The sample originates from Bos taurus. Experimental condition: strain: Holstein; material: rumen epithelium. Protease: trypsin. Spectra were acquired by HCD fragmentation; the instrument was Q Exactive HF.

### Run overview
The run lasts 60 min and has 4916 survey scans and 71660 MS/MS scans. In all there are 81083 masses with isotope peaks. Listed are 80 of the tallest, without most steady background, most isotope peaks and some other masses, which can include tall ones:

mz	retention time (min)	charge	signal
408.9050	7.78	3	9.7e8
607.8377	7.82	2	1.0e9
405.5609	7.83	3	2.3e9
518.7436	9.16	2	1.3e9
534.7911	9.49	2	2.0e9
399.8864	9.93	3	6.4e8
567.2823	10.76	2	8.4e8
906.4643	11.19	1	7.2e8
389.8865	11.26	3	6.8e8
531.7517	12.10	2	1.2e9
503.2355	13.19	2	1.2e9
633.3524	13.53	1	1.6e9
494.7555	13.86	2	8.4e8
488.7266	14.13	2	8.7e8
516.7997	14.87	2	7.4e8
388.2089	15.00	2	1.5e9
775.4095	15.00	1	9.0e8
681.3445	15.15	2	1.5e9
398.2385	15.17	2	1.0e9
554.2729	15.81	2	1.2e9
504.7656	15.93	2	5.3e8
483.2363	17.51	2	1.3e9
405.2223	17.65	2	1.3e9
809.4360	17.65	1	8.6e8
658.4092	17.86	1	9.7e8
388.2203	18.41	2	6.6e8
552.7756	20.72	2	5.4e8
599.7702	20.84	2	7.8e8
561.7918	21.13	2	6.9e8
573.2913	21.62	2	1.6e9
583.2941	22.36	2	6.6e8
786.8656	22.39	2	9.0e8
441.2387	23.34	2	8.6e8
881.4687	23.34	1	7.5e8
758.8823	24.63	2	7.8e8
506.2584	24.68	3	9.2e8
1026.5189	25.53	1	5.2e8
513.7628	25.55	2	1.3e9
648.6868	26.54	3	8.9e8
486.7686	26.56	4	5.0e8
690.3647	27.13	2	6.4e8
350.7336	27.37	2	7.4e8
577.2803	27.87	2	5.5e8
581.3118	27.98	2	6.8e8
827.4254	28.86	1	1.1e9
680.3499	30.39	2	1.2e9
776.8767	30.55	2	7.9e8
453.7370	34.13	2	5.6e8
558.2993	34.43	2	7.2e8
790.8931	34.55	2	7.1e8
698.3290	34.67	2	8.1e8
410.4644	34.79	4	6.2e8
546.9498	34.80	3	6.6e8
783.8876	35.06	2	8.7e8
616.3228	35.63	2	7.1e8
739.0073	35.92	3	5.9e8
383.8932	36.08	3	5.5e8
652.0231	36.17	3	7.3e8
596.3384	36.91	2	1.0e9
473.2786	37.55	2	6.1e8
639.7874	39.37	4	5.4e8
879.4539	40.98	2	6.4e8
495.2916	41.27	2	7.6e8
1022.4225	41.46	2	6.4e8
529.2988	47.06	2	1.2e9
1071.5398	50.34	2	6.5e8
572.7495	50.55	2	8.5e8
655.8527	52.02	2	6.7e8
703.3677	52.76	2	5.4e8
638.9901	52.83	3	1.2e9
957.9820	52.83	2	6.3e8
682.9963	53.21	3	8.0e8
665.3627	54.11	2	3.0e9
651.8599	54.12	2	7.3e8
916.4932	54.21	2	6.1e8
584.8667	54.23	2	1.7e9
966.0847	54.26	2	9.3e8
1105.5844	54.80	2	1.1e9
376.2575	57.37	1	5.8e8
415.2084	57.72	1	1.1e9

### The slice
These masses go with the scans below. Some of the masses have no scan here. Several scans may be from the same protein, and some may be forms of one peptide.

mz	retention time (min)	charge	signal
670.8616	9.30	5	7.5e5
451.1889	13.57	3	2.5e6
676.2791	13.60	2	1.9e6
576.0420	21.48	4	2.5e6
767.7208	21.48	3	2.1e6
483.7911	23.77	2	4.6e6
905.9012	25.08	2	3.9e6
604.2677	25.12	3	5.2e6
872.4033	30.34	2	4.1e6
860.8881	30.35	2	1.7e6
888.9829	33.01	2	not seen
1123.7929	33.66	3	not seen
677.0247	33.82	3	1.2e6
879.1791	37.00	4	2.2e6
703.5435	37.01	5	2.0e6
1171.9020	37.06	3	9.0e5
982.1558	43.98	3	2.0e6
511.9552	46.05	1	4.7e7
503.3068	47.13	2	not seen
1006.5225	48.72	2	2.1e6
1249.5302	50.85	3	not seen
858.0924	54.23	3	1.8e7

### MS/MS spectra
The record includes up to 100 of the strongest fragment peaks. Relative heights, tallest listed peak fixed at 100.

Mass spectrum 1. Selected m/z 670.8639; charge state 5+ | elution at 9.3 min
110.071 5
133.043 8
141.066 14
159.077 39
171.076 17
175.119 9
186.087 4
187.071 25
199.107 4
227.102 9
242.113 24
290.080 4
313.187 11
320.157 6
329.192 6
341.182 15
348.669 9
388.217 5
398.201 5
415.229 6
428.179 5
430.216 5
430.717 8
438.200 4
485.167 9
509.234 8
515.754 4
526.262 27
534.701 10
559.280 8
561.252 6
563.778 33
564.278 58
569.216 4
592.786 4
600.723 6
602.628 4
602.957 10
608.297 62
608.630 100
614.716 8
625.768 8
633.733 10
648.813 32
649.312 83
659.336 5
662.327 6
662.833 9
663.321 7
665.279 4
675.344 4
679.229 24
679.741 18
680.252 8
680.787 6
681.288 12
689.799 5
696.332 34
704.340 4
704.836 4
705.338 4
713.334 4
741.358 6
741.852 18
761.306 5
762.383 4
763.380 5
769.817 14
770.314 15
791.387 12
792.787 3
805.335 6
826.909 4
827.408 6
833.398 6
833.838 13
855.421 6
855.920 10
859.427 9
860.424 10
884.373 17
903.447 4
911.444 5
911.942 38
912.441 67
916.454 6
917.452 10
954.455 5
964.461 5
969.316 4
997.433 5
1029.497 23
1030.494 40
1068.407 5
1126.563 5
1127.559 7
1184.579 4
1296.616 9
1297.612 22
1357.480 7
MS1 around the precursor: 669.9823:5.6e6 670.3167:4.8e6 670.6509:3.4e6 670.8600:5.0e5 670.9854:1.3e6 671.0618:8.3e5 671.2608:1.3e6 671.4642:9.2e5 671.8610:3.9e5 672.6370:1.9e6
Proposed peptides: {"C(+57.02)SC(+57.02)HGHTEVC(+57.02)EPETGAC(+57.02)QEC(+57.02)QHHTEGPR": "99%"}
Explained peaks: 110.071 Imm-H | 133.043 a1+ | 175.119 y1+ | 329.192 y3+ | 348.669 y6++ | 485.167 b8++ | 534.701 b9++ | 559.280 y5+ | 561.252 y9++ | 614.716 b10++ | 625.768 y10++ | 665.279 y17+++ | 679.229 b11++ | 680.787 y11-H2O++ | 681.288 y11-NH3++ | 689.799 y11++ | 696.332 y6+ | 761.306 y12-NH3++ | 769.817 y12++ | 770.314 y12++ M+1 | 805.335 y13++ | 833.398 y7+ | 833.838 y14++ | 884.373 y15++ | 969.316 b8+ | 997.433 y17++ | 1068.407 b9+ | 1357.480 b11+

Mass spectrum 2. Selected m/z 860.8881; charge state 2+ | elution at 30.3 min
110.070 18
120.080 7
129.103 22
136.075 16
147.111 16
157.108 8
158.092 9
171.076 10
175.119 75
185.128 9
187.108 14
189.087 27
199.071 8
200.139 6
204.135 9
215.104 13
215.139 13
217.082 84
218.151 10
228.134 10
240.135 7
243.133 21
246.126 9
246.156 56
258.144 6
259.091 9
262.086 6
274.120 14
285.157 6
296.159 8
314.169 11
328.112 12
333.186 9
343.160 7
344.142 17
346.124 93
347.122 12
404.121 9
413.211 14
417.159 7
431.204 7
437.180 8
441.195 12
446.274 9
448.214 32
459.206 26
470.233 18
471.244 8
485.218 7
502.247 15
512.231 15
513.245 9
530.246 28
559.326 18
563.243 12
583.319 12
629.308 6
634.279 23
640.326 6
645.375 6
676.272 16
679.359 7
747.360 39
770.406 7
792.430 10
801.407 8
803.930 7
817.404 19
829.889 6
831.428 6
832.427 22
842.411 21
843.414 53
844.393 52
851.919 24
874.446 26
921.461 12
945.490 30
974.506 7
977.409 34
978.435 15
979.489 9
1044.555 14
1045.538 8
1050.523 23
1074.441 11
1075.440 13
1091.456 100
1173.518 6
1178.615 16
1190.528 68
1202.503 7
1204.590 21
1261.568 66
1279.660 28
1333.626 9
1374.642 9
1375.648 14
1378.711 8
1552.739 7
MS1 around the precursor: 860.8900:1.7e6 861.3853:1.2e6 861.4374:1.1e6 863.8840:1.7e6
Proposed peptides: {"SEELAVNDDLADSDAR with an M+1 precursor": "90%"}
Explained peaks: 157.108 y1-H2O+ | 158.092 y1-NH3+ | 175.119 y1+ | 185.128 int. LA | 189.087 a2+ | 199.071 b2-H2O+ | 215.139 int. EL-CO | 217.082 b2+ | 243.133 int. EL | 246.156 y2+ | 259.091 int. EE | 285.157 int. AVN | 296.159 int. ELA-H2O | 314.169 int. ELA | 328.112 b3-H2O+ | 344.142 int. DDL | 346.124 b3+ | 441.195 b4-H2O+ | 448.214 y4+ | 459.206 b4+ | 502.247 a5+ | 512.231 b5-H2O+ | 530.246 b5+ | 563.243 y5+ | 629.308 b6+ | 634.279 y6+ | 747.360 y7+ | 977.409 y9+ | 1074.441 y10-NH3+ | 1075.440 y10-NH3+ M+1 | 1091.456 y10+ | 1190.528 y11+ | 1261.568 y12+ | 1374.642 y13+ | 1375.648 y13+ M+1
Looks chimeric with: LC(+57.02)NEC(+57.02)VAGSFHLSAR, 2+, precursor 860.90. Ions: 274.120 b2+ | 333.186 y3+ | 446.274 y4+ | 874.446 y8+ | 945.490 y9+ | 1044.555 y10+ | 1204.590 y11+ | 1333.626 y12+

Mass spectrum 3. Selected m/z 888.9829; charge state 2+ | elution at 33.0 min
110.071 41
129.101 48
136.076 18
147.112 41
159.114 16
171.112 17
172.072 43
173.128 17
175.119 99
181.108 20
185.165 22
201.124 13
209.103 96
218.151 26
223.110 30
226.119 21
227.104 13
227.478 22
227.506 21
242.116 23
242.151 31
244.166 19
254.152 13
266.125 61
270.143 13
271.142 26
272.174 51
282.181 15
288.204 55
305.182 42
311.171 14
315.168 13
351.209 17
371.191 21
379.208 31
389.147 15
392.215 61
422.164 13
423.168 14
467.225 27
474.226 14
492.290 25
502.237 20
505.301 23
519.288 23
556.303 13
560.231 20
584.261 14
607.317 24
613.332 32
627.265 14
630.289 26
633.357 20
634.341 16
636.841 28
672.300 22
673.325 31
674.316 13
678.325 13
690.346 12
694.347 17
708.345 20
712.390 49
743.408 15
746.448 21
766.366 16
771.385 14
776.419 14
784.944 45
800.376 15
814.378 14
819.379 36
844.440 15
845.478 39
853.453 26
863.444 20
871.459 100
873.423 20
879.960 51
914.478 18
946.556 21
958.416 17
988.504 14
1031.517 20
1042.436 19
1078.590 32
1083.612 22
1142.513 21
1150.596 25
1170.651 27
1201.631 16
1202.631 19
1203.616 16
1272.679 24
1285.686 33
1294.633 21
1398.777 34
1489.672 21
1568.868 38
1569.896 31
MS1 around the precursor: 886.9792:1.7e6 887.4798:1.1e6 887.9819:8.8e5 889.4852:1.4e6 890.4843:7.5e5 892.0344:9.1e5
Proposed peptides: {"AHGLLDSHTVLQISSAK": "99%"}
Explained peaks: 110.071 Imm-H | 129.101 y1-H2O+ | 147.112 y1+ | 181.108 a2+ | 201.124 y2-NH3+ | 209.103 b2+ | 218.151 y2+ | 266.125 b3+ | 305.182 y3+ | 379.208 b4+ | 392.215 y4+ | 492.290 b5+ | 505.301 y5+ | 607.317 b6+ | 633.357 y6+ | 634.341 y12-H2O++ | 636.841 b12++ | 694.347 b7+ | 746.448 y7+ | 776.419 y15-NH3++ | 784.944 y15++ | 853.453 y16++ | 946.556 y9+ | 1031.517 b10+ | 1083.612 y10+ | 1170.651 y11+ | 1272.679 b12+ | 1285.686 y12+ | 1398.777 y13+ | 1568.868 y15+

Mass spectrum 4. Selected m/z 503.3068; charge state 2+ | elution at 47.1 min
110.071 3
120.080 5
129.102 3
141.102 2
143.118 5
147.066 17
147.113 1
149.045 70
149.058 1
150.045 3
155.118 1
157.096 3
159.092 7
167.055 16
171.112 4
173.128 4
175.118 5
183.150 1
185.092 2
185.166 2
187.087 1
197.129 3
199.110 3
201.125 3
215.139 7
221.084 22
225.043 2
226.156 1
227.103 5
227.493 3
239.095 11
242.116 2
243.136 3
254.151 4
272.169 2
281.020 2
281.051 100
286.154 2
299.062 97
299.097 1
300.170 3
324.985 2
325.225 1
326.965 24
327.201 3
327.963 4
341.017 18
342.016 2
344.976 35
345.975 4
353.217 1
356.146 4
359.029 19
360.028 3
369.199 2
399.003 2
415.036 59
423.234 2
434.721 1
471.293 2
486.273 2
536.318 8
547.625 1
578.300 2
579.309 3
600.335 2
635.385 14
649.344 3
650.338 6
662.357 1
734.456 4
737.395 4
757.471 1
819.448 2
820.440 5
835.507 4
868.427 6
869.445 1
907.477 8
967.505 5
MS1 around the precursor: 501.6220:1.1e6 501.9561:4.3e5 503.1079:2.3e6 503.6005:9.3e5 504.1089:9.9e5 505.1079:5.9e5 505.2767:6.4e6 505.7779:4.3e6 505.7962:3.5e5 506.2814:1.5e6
Proposed peptides: {"GLTVVITFR": "90%"}
Explained peaks: 120.080 Imm-F | 143.118 a2+ | 171.112 b2+ | 175.118 y1+ | 254.151 b3-H2O+ | 353.217 b4-H2O+ | 423.234 y3+ | 536.318 y4+ | 635.385 y5+ | 734.456 y6+ | 835.507 y7+
Looks chimeric with: IEIWVMHEIGGPK, 3+, precursor 503.60. Ions: 147.113 y1+ | 471.293 y5+ | 600.335 y6+ | 737.395 y7+ | 868.427 y8+ | 967.505 y9+

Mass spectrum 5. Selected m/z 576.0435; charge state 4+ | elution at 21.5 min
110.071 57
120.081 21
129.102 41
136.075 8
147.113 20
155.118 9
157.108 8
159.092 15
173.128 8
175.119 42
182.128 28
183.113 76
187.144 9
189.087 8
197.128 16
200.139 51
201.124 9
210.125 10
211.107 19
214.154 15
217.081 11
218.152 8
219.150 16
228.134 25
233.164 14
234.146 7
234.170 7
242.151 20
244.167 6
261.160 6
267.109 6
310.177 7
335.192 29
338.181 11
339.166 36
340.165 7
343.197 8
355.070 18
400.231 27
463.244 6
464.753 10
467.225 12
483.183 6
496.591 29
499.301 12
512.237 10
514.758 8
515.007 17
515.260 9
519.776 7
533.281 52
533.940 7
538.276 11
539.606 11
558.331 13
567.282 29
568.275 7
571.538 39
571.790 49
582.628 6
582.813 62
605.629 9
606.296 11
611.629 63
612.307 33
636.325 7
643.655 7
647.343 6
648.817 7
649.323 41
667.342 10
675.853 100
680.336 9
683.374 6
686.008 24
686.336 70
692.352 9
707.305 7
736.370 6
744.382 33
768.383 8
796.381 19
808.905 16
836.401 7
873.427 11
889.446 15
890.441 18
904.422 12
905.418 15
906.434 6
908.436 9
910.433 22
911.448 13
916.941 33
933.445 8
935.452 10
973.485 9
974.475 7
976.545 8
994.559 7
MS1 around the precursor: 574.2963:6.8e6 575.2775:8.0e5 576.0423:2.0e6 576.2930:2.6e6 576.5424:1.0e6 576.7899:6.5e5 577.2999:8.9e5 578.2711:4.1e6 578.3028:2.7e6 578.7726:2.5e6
Proposed peptides: {"QVQLSEEHWVHESGRPVQR": "99%"}
Explained peaks: 110.071 Imm-H | 157.108 y1-H2O+ | 159.092 Imm-W | 173.128 int. LS-CO | 175.119 y1+ | 183.113 int. LS-H2O | 189.087 int. SE-CO | 197.128 int. PV | 200.139 a2+ | 201.124 int. LS | 210.125 b2-H2O+ | 211.107 b2-NH3+ | 214.154 int. QL-CO | 217.081 int. SE | 228.134 b2+ | 242.151 int. QL | 267.109 int. EH | 338.181 b3-H2O+ | 339.166 b3-NH3+ | 400.231 y7++ | 464.753 y8++ | 467.225 b8-H2O++ | 483.183 int. SEEH | 496.591 y12+++ | 499.301 y4+ | 533.281 y9++ | 539.606 y13+++ | 571.538 precursor-H2O++++ | 571.790 precursor-NH3++++ | 582.813 y10++ | 611.629 y15+++ | 649.323 y16+++ | 667.342 b6-H2O+ | 675.853 y11++ | 744.382 y12++ | 796.381 b7-H2O+ | 808.905 y13++ | 873.427 y14++ | 908.436 y15-NH3++ | 916.941 y15++ | 933.445 b8-H2O+ | 973.485 y16++

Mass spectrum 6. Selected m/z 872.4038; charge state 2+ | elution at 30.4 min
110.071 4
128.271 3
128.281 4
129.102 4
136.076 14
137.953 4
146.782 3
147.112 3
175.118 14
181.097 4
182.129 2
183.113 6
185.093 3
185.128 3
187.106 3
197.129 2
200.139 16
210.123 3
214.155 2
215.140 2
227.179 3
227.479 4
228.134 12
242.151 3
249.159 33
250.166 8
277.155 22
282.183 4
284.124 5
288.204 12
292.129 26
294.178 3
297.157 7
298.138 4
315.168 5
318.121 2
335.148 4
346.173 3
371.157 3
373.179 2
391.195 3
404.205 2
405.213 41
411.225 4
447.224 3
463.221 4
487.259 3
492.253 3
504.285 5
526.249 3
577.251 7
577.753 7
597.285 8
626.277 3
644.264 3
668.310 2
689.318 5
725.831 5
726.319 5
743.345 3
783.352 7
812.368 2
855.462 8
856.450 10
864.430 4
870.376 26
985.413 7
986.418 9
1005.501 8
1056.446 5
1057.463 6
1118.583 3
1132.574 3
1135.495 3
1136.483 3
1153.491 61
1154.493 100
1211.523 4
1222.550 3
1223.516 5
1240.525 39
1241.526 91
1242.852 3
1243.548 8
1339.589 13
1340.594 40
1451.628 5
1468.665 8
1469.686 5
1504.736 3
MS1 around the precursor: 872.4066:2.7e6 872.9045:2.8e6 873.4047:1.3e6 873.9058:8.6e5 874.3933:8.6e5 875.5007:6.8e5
Proposed peptides: {"LYQVSPADSGEYVC(+57.02)R": "99%"}
Explained peaks: 136.076 Imm-Y | 175.118 y1+ | 249.159 a2+ | 277.155 b2+ | 284.124 int. PAD | 297.157 int. QVS-H2O | 315.168 int. QVS | 318.121 y2-NH3+ | 335.148 y2+ | 371.157 int. SPAD | 391.195 int. YQV | 405.213 b3+ | 487.259 b4-NH3+ | 504.285 b4+ | 577.251 y10++ | 577.753 y10++ M+1 | 597.285 y4+ | 725.831 y13-NH3++ | 726.319 y5+ | 783.352 y6+ | 870.376 y7+ | 985.413 y8+ | 1056.446 y9+ | 1135.495 y10-H2O+ | 1136.483 y10-NH3+ | 1153.491 y10+ | 1223.516 y11-NH3+ | 1240.525 y11+ | 1339.589 y12+

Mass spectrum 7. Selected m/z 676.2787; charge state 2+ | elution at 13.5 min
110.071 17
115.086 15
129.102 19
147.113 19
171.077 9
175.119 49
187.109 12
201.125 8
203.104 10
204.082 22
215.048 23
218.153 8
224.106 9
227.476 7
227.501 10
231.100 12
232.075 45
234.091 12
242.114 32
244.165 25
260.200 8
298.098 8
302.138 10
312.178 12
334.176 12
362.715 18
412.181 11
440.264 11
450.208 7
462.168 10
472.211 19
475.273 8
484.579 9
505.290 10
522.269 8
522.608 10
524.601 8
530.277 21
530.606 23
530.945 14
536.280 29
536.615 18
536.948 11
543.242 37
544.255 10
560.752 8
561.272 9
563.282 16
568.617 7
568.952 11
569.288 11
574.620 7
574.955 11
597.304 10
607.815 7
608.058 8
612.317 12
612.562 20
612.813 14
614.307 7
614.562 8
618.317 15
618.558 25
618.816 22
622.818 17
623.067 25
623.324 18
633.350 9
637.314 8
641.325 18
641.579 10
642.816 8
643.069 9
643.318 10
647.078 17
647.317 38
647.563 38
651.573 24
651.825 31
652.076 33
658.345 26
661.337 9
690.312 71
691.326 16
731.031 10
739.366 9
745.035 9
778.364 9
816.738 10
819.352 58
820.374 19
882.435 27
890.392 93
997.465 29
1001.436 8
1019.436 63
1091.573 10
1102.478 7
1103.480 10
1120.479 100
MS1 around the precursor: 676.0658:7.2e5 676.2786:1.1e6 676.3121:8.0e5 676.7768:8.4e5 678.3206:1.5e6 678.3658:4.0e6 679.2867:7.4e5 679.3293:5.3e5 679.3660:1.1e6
Proposed peptides: {"AC(+57.02)TEAEFAC(+57.02)HR": "99%"}
Explained peaks: 110.071 Imm-H | 175.119 y1+ | 204.082 a2+ | 232.075 b2+ | 312.178 y2+ | 462.168 b4+ | 472.211 y3+ | 543.242 y4+ | 560.752 y9++ | 690.312 y5+ | 819.352 y6+ | 890.392 y7+ | 1001.436 y8-H2O+ | 1019.436 y8+ | 1102.478 y9-H2O+ | 1103.480 y9-H2O+ M+1 | 1120.479 y9+

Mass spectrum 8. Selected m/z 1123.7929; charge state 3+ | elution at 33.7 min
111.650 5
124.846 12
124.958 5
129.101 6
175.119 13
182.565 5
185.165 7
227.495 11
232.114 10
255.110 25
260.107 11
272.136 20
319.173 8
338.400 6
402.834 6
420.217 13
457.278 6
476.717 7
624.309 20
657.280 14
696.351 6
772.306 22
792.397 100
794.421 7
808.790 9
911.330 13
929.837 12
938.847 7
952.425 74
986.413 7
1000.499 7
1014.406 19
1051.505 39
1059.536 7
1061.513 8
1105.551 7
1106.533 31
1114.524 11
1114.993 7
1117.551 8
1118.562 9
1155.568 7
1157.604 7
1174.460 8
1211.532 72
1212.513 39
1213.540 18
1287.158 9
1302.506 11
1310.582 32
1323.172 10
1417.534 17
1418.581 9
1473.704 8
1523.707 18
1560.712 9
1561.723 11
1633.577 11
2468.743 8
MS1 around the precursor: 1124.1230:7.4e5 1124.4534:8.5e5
Proposed peptides: {"DRPC(+57.02)QN(+0.98)GGQC(+57.02)QDSESSSYVC(+57.02)VC(+57.02)PAGFTGSR with an M+2 precursor": "90%"}
Explained peaks: 175.119 y1+ | 255.110 b2-NH3+ | 260.107 int. VC(+57.02) | 272.136 b2+ | 319.173 y3+ | 420.217 y4+ | 476.717 y9++ | 624.309 y6+ | 657.280 b5+ | 772.306 b6+ | 792.397 y8+ | 808.790 b14-NH3++ | 938.847 b17-H2O++ | 952.425 y9+ | 986.413 a9+ | 1014.406 b9+ | 1051.505 y10+ | 1174.460 b10+ | 1211.532 y11+ | 1302.506 b11+ | 1310.582 y12+ | 1417.534 b12+ | 1560.712 y14+ | 1561.723 y14+ M+1 | 1633.577 b14+

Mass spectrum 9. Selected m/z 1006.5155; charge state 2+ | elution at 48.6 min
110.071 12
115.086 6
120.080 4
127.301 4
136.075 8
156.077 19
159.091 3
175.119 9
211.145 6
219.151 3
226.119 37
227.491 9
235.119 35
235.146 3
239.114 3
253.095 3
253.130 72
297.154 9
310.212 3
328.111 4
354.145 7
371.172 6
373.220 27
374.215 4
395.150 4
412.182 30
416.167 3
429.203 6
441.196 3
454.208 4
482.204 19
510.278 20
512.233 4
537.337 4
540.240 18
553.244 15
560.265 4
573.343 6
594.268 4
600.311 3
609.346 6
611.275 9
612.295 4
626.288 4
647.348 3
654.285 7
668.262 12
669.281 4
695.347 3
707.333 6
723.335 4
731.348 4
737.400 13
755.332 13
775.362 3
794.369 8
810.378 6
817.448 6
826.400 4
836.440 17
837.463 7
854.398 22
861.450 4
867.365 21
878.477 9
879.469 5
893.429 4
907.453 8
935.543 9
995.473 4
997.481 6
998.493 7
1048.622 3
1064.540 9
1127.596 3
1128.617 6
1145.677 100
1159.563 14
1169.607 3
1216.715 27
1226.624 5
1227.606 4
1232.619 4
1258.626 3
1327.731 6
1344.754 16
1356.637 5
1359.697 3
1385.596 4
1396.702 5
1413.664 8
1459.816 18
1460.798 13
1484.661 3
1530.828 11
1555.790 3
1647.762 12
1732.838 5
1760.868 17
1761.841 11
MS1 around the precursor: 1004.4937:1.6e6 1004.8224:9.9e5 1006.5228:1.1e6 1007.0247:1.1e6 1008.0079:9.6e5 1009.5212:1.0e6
Proposed peptides: {"C(+39.99)LPQADQAPLVVQVHPTR": "75%"}
Explained peaks: 110.071 Imm-H | 175.119 y1+ | 297.154 int. PQA | 310.212 int. PLV | 354.145 b3+ | 373.220 y3+ | 412.182 int. PQAD | 454.208 a4+ | 482.204 b4+ | 510.278 y4+ | 537.337 int. PLVVQ | 540.240 int. PQADQ | 553.244 b5+ | 573.343 y10++ | 609.346 y5+ | 611.275 int. PQADQA | 668.262 b6+ | 737.400 y6+ | 867.365 b8+ | 878.477 y16++ | 935.543 y8+ | 1048.622 y9+ | 1145.677 y10+ | 1216.715 y11+ | 1258.626 b12-NH3+ | 1327.731 y12-NH3+ | 1344.754 y12+ | 1459.816 y13+ | 1530.828 y14+

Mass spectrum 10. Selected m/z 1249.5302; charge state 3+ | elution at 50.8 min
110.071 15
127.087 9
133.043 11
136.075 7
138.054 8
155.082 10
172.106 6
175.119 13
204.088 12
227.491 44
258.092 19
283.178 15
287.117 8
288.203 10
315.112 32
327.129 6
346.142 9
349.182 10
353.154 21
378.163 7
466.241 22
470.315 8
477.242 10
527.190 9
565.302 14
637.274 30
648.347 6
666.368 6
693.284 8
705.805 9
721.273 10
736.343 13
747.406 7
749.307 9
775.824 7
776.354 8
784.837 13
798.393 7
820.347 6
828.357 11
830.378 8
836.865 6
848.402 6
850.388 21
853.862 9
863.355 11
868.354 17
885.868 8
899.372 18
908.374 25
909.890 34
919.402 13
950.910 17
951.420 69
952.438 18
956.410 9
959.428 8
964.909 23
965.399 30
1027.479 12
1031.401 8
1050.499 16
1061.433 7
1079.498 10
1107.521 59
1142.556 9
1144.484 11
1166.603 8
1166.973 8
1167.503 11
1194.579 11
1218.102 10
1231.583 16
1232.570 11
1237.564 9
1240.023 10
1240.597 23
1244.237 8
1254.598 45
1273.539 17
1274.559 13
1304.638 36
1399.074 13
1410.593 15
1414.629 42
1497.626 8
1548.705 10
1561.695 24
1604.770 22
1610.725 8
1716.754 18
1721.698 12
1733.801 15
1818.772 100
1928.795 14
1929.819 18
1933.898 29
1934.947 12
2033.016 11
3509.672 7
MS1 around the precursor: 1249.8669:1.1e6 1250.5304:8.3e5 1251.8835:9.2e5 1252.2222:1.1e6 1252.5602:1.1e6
Proposed peptides: {"GPC(+57.02)PDGHFYLEHSASC(+57.02)LPC(+57.02)FC(+57.02)FGVTNVC(+57.02)QSSR": "99%"}
Explained peaks: 110.071 Imm-H | 127.087 a2+ | 133.043 Imm-C(cam) | 136.075 Imm-Y | 155.082 b2+ | 175.119 y1+ | 258.092 int. PC(+57.02) | 287.117 a3+ | 315.112 b3+ | 349.182 y3+ | 477.242 y4+ | 527.190 b5+ | 637.274 y5+ | 705.805 b12++ | 721.273 b7+ | 736.343 y6+ | 749.307 b13++ | 775.824 b14-H2O++ | 784.837 b14++ | 828.357 b15++ | 850.388 y7+ | 868.354 b8+ | 899.372 b16-H2O++ | 908.374 b16++ | 909.890 y15++ | 951.420 y8+ | 964.909 b17++ | 1031.401 b9+ | 1050.499 y9+ | 1107.521 y10+ | 1144.484 b10+ | 1166.973 b20++ | 1237.564 y11-NH3+ | 1254.598 y11+ | 1273.539 b11+ | 1410.593 b12+ | 1414.629 y12+ | 1497.626 b13+ | 1561.695 y13+ | 1610.725 y27++ | 1716.754 y29++ | 1721.698 y14+ | 1818.772 y15+ | 1928.795 b17+

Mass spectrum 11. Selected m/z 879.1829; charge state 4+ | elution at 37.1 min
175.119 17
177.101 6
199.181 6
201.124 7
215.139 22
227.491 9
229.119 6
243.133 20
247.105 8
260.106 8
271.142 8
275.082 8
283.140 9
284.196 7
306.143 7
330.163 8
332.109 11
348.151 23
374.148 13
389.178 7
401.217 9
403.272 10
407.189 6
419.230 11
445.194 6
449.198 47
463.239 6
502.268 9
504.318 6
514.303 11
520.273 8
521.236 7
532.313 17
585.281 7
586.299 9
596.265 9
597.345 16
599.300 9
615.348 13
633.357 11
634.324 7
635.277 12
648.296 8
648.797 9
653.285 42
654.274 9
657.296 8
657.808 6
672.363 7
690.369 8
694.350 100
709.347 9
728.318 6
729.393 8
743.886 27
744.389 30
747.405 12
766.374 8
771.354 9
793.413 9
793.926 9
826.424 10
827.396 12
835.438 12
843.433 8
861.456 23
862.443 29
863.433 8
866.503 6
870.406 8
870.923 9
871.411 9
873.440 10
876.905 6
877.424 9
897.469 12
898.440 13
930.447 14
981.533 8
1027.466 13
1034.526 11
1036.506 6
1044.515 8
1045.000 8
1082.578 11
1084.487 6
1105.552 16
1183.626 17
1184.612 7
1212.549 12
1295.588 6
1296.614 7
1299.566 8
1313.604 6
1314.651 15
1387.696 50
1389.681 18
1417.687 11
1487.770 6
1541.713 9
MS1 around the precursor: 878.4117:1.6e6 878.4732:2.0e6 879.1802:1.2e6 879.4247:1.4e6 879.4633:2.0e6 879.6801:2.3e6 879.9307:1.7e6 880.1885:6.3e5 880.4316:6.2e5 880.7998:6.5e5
Proposed peptides: {"IESSSSHVAEGQTLDLNC(+57.02)VVPGQAHAQVTWHR": "99%"}
Explained peaks: 175.119 y1+ | 215.139 a2+ | 243.133 b2+ | 283.140 int. PGQ | 330.163 b3+ | 374.148 int. NC(+57.02)V | 463.239 y12+++ | 599.300 y4+ | 648.296 b13-H2O++ | 648.797 b13-NH3++ | 657.296 b13++ | 694.350 y12++ | 728.318 b7+ | 743.886 y13++ | 744.389 y13++ M+1 | 771.354 b15++ | 793.413 y14++ | 826.424 y6+ | 827.396 b8+ | 873.440 y15++ | 897.469 y7+ | 898.440 b9+ | 930.447 y16++ | 1027.466 b10+ | 1034.526 y8+ | 1044.515 y18++ | 1084.487 b11+ | 1105.552 y9+ | 1212.549 b12+ | 1295.588 b13-H2O+ | 1313.604 b13+ | 1387.696 y12+ | 1541.713 b15+

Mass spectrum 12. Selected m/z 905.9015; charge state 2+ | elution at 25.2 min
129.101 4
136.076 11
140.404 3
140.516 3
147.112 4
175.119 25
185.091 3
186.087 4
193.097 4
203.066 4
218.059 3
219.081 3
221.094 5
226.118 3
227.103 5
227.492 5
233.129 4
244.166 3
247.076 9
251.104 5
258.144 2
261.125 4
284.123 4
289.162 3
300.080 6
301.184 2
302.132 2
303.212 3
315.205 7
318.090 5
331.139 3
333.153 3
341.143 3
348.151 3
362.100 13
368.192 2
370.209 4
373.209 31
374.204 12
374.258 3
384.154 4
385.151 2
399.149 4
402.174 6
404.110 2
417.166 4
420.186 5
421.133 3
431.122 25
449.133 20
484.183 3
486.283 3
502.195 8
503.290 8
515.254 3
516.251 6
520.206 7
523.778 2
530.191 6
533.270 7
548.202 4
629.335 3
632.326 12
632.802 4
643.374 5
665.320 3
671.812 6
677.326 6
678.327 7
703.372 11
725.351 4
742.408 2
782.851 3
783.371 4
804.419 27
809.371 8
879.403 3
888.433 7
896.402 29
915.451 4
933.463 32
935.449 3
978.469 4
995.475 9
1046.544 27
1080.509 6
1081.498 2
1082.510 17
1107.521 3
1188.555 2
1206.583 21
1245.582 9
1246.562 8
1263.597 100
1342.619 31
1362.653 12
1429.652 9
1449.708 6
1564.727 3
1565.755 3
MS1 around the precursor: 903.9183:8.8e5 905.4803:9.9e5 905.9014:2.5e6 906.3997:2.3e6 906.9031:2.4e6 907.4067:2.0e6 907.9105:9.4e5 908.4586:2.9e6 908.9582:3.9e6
Proposed peptides: {"MDDSVGC(+57.02)LETAEEAKR": "99%"}
Explained peaks: 175.119 y1+ | 203.066 int. DS | 218.059 int. GC(+57.02) | 219.081 a2+ | 247.076 b2+ | 284.123 int. DSV-H2O | 300.080 int. DDS-H2O | 302.132 int. DSV | 303.212 y2+ | 318.090 int. DDS | 362.100 b3+ | 431.122 b4-H2O+ | 449.133 b4+ | 503.290 y4+ | 520.206 a5+ | 523.778 y9++ | 530.191 b5-H2O+ | 548.202 b5+ | 632.326 y5+ | 703.372 y6+ | 725.351 y13++ | 804.419 y7+ | 915.451 y8-H2O+ | 933.463 y8+ | 1046.544 y9+ | 1188.555 y10-H2O+ | 1206.583 y10+ | 1245.582 y11-H2O+ | 1246.562 y11-NH3+ | 1263.597 y11+ | 1362.653 y12+ | 1449.708 y13+ | 1564.727 y14+

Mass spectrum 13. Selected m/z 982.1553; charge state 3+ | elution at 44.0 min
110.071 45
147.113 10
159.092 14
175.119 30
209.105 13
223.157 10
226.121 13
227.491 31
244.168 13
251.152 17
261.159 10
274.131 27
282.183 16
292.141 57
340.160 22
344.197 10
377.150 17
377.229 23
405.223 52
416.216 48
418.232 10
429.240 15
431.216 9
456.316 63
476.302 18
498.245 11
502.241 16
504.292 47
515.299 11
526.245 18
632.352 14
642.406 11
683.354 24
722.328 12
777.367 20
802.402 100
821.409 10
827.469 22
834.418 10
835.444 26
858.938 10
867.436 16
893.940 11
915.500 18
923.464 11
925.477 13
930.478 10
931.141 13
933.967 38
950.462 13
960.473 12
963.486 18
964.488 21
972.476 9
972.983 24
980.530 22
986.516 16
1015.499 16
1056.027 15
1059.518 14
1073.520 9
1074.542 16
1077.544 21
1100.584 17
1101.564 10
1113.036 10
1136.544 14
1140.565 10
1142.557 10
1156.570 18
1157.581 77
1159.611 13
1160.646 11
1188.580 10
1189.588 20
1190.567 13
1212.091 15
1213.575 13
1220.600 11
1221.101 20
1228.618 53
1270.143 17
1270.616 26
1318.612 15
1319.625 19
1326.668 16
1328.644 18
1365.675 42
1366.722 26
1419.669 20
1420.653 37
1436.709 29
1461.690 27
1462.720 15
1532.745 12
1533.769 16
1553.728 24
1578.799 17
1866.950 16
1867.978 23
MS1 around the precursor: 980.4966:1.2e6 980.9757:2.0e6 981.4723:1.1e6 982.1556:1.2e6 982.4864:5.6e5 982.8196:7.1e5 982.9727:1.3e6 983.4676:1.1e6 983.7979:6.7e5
Proposed peptides: {"GPHLVQSDGSVPFWAHAGNAIPSSDQIR with an M+1 precursor": "90%"}
Explained peaks: 110.071 Imm-H | 159.092 Imm-W | 175.119 y1+ | 209.105 int. AH | 223.157 int. HL-CO | 251.152 int. HL | 274.131 b3-H2O+ | 282.183 int. AIP | 292.141 b3+ | 344.197 int. VPF | 377.229 a4+ | 405.223 b4+ | 476.302 a5+ | 504.292 b5+ | 632.352 b6+ | 683.354 y13++ | 802.402 y7+ | 834.418 b8+ | 893.940 b17++ | 915.500 y8+ | 933.967 y17++ | 986.516 y9+ | 1059.518 b11-H2O+ | 1077.544 b11+ | 1100.584 y10+ | 1113.036 y21++ | 1140.565 y11-NH3+ | 1156.570 y22++ | 1157.581 y11+ | 1212.091 y23-NH3++ | 1220.600 y23++ | 1221.101 y23++ M+1 | 1228.618 y12+ | 1270.143 y24++ | 1319.625 b26-H2O++ | 1326.668 y25++ | 1328.644 b26++ | 1365.675 y13+ | 1436.709 y14+ | 1578.799 b15+ | 1866.950 y17+

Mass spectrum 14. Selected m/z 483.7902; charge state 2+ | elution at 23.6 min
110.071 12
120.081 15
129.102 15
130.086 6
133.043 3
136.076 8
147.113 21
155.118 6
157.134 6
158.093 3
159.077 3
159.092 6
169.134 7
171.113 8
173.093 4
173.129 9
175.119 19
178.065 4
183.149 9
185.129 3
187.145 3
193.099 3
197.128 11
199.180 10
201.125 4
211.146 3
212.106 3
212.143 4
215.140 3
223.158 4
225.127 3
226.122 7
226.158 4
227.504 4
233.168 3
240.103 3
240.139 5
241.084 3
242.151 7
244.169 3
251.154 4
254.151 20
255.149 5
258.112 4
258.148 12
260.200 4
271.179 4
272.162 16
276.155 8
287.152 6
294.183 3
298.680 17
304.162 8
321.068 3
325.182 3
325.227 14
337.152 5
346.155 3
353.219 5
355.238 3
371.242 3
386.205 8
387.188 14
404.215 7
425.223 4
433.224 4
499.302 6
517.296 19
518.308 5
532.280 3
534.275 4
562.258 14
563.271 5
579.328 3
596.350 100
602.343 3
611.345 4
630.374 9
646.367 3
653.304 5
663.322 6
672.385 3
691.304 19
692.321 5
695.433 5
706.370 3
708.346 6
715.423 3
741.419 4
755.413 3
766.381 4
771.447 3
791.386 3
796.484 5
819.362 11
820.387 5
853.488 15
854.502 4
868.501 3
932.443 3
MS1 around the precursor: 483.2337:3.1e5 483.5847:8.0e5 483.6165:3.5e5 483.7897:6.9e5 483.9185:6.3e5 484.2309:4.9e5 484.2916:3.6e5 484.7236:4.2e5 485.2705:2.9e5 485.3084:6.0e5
Proposed peptides: {"LGTVPQVPR": "99%"}
Explained peaks: 158.093 y1-NH3+ | 171.113 b2+ | 175.119 y1+ | 244.169 a3+ | 254.151 b3-H2O+ | 255.149 y2-NH3+ | 258.148 int. GTV | 272.162 b3+ | 298.680 y5++ | 353.219 b4-H2O+ | 371.242 y3+ | 499.302 y4+ | 579.328 y5-NH3+ | 596.350 b6+ | 695.433 y6+ | 853.488 y8+
Looks chimeric with: FREEEQLLQEK, 3+, precursor 483.58. Ions: 147.113 y1+ | 276.155 y2+ | 404.215 y3+ | 433.224 b3+ | 517.296 y4+ | 691.304 b5+ | 819.362 b6+

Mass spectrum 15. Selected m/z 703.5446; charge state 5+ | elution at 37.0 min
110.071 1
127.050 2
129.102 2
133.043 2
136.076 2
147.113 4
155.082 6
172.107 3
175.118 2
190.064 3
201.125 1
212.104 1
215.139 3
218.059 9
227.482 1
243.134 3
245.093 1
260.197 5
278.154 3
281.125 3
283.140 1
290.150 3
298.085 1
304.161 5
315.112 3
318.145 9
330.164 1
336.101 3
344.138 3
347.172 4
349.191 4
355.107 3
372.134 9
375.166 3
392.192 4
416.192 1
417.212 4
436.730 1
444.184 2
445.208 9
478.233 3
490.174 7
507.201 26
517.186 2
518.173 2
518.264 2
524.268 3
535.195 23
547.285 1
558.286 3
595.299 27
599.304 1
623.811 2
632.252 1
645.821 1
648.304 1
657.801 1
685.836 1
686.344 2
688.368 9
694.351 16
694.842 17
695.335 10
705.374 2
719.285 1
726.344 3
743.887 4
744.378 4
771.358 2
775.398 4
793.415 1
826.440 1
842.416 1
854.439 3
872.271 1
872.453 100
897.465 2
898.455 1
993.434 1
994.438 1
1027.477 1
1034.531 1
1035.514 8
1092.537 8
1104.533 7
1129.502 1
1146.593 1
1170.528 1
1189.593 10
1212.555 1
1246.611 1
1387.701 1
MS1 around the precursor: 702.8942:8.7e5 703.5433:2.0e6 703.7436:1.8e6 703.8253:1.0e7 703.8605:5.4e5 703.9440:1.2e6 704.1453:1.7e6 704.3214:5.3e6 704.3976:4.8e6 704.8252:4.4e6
The same neutral mass as scan 11, at another charge and at about the same time. Recurring here: that scan's y4+, y6+, y7+, y8+, y12+, y12++, y13++ and y14++.
Proposed peptides: {"IESSSSHVAEGQTLDLNC(+57.02)VVPGQAHAQVTWHR": "90%"}
Explained peaks: 110.071 Imm-H | 133.043 Imm-C(cam) | 175.118 y1+ | 215.139 a2+ | 243.134 b2+ | 330.164 b3+ | 599.304 y4+ | 645.821 y11++ | 648.304 b13-H2O++ | 685.836 y12-NH3++ | 686.344 y12-NH3++ M+1 | 694.351 y12++ | 743.887 y13++ | 771.358 b15++ | 793.415 y14++ | 826.440 y6+ | 897.465 y7+ | 1027.477 b10+ | 1034.531 y8+ | 1035.514 y18-H2O++ | 1092.537 y19-NH3++ | 1212.555 b12+ | 1387.701 y12+
Looks chimeric with: C(+57.02)GPGYPSPLEAMK, 2+, precursor 703.82. Ions: 147.113 y1+ | 218.059 b2+ | 278.154 y2+ | 315.112 b3+ | 349.191 y3+ | 372.134 b4+ | 478.233 y4+ | 535.195 b5+ | 632.252 b6+ | 688.368 y6+ | 719.285 b7+ | 775.398 y7+ | 872.453 y8+ | 1129.502 b11+ | 1189.593 y11+ | 1246.611 y12+

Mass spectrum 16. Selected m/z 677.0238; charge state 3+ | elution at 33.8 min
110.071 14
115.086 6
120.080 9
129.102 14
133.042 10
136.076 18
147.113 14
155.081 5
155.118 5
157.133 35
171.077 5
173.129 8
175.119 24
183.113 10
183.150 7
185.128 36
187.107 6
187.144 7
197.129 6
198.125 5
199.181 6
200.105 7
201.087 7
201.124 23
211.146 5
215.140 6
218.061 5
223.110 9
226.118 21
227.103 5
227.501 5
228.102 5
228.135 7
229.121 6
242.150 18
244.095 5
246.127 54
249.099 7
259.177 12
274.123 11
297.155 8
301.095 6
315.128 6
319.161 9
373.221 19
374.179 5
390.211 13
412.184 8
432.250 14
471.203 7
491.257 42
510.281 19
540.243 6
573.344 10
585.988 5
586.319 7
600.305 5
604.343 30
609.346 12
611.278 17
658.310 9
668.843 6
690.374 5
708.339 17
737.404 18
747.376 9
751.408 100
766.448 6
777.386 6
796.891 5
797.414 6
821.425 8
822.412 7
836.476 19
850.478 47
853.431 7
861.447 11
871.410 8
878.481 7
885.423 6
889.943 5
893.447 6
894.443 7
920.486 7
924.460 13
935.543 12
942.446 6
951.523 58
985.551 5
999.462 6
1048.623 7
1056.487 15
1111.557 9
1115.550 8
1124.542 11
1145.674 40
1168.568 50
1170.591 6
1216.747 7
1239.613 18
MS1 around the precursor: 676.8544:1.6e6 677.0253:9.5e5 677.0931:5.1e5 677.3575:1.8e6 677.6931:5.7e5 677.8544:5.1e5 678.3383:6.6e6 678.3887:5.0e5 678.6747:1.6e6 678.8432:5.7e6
Proposed peptides: {"C(+57.02)LPQADQAPLVVQVHPTR": "99%"}
Explained peaks: 110.071 Imm-H | 133.042 a1+ | 175.119 y1+ | 246.127 a2+ | 274.123 b2+ | 297.155 int. PQA | 315.128 int. QAD | 373.221 y3+ | 412.184 int. PQAD | 510.281 y4+ | 540.243 int. PQADQ | 573.344 y10++ | 585.988 y16+++ | 586.319 y16+++ M+1 | 609.346 y5+ | 611.278 int. PQADQA | 737.404 y6+ | 836.476 y7+ | 878.481 y16++ | 935.543 y8+ | 1048.623 y9+ | 1145.674 y10+
Looks chimeric with: LAGC(+57.02)TVFITGASR, 2+, precursor 676.85. Ions: 185.128 b2+ | 242.150 b3+ | 390.211 y4+ | 491.257 y5+ | 604.343 y6+ | 751.408 y7+ | 850.478 y8+ | 951.523 y9+ | 1111.557 y10+ | 1239.613 y12+

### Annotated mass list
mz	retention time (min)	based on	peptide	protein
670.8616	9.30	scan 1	C(+57.02)SC(+57.02)HGHTEVC(+57.02)EPETGAC(+57.02)QEC(+57.02)QHHTEGPR	HSPG2
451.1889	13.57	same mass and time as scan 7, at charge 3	AC(+57.02)TEAEFAC(+57.02)HR	HSPG2
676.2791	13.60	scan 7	AC(+57.02)TEAEFAC(+57.02)HR	HSPG2
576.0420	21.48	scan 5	QVQLSEEHWVHESGRPVQR	HSPG2
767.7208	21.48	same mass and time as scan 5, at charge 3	QVQLSEEHWVHESGRPVQR	HSPG2
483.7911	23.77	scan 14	LGTVPQVPR	HSPG2
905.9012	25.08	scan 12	MDDSVGC(+57.02)LETAEEAKR	MYH9
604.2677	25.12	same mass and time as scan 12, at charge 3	MDDSVGC(+57.02)LETAEEAKR	MYH9
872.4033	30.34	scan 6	LYQVSPADSGEYVC(+57.02)R	HSPG2
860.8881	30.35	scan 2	SEELAVNDDLADSDAR with an M+1 precursor	ANXA1
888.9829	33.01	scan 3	AHGLLDSHTVLQISSAK	HSPG2
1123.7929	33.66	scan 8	DRPC(+57.02)QN(+0.98)GGQC(+57.02)QDSESSSYVC(+57.02)VC(+57.02)PAGFTGSR with an M+2 precursor	HSPG2
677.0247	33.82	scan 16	C(+57.02)LPQADQAPLVVQVHPTR	HSPG2
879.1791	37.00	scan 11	IESSSSHVAEGQTLDLNC(+57.02)VVPGQAHAQVTWHR	HSPG2
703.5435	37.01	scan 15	IESSSSHVAEGQTLDLNC(+57.02)VVPGQAHAQVTWHR	HSPG2
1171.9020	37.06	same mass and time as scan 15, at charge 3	IESSSSHVAEGQTLDLNC(+57.02)VVPGQAHAQVTWHR	HSPG2
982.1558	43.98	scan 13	GPHLVQSDGSVPFWAHAGNAIPSSDQIR with an M+1 precursor	LMAN1
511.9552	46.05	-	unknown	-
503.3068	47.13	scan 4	GLTVVITFR	FDPS
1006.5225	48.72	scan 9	C(+39.99)LPQADQAPLVVQVHPTR (uncertain)	HSPG2, if the peptide is right
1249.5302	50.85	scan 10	GPC(+57.02)PDGHFYLEHSASC(+57.02)LPC(+57.02)FC(+57.02)FGVTNVC(+57.02)QSSR	HSPG2
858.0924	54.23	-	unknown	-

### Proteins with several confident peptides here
- Scans 1, 3, 5, 6, 7, 8, 10, 11, 14, 15 and 16: 10 peptides of Basement membrane-specific heparan sulfate proteoglycan core protein (HSPG2, A0AAA9TDR0). These scans cover residues 190-209, 504-535, 662-680, 1160-1187, 1670-1687, 2405-2419, 2742-2773, 3170-3186 and 3860-3889 of its 4401 residues. Scan 9 may belong here too.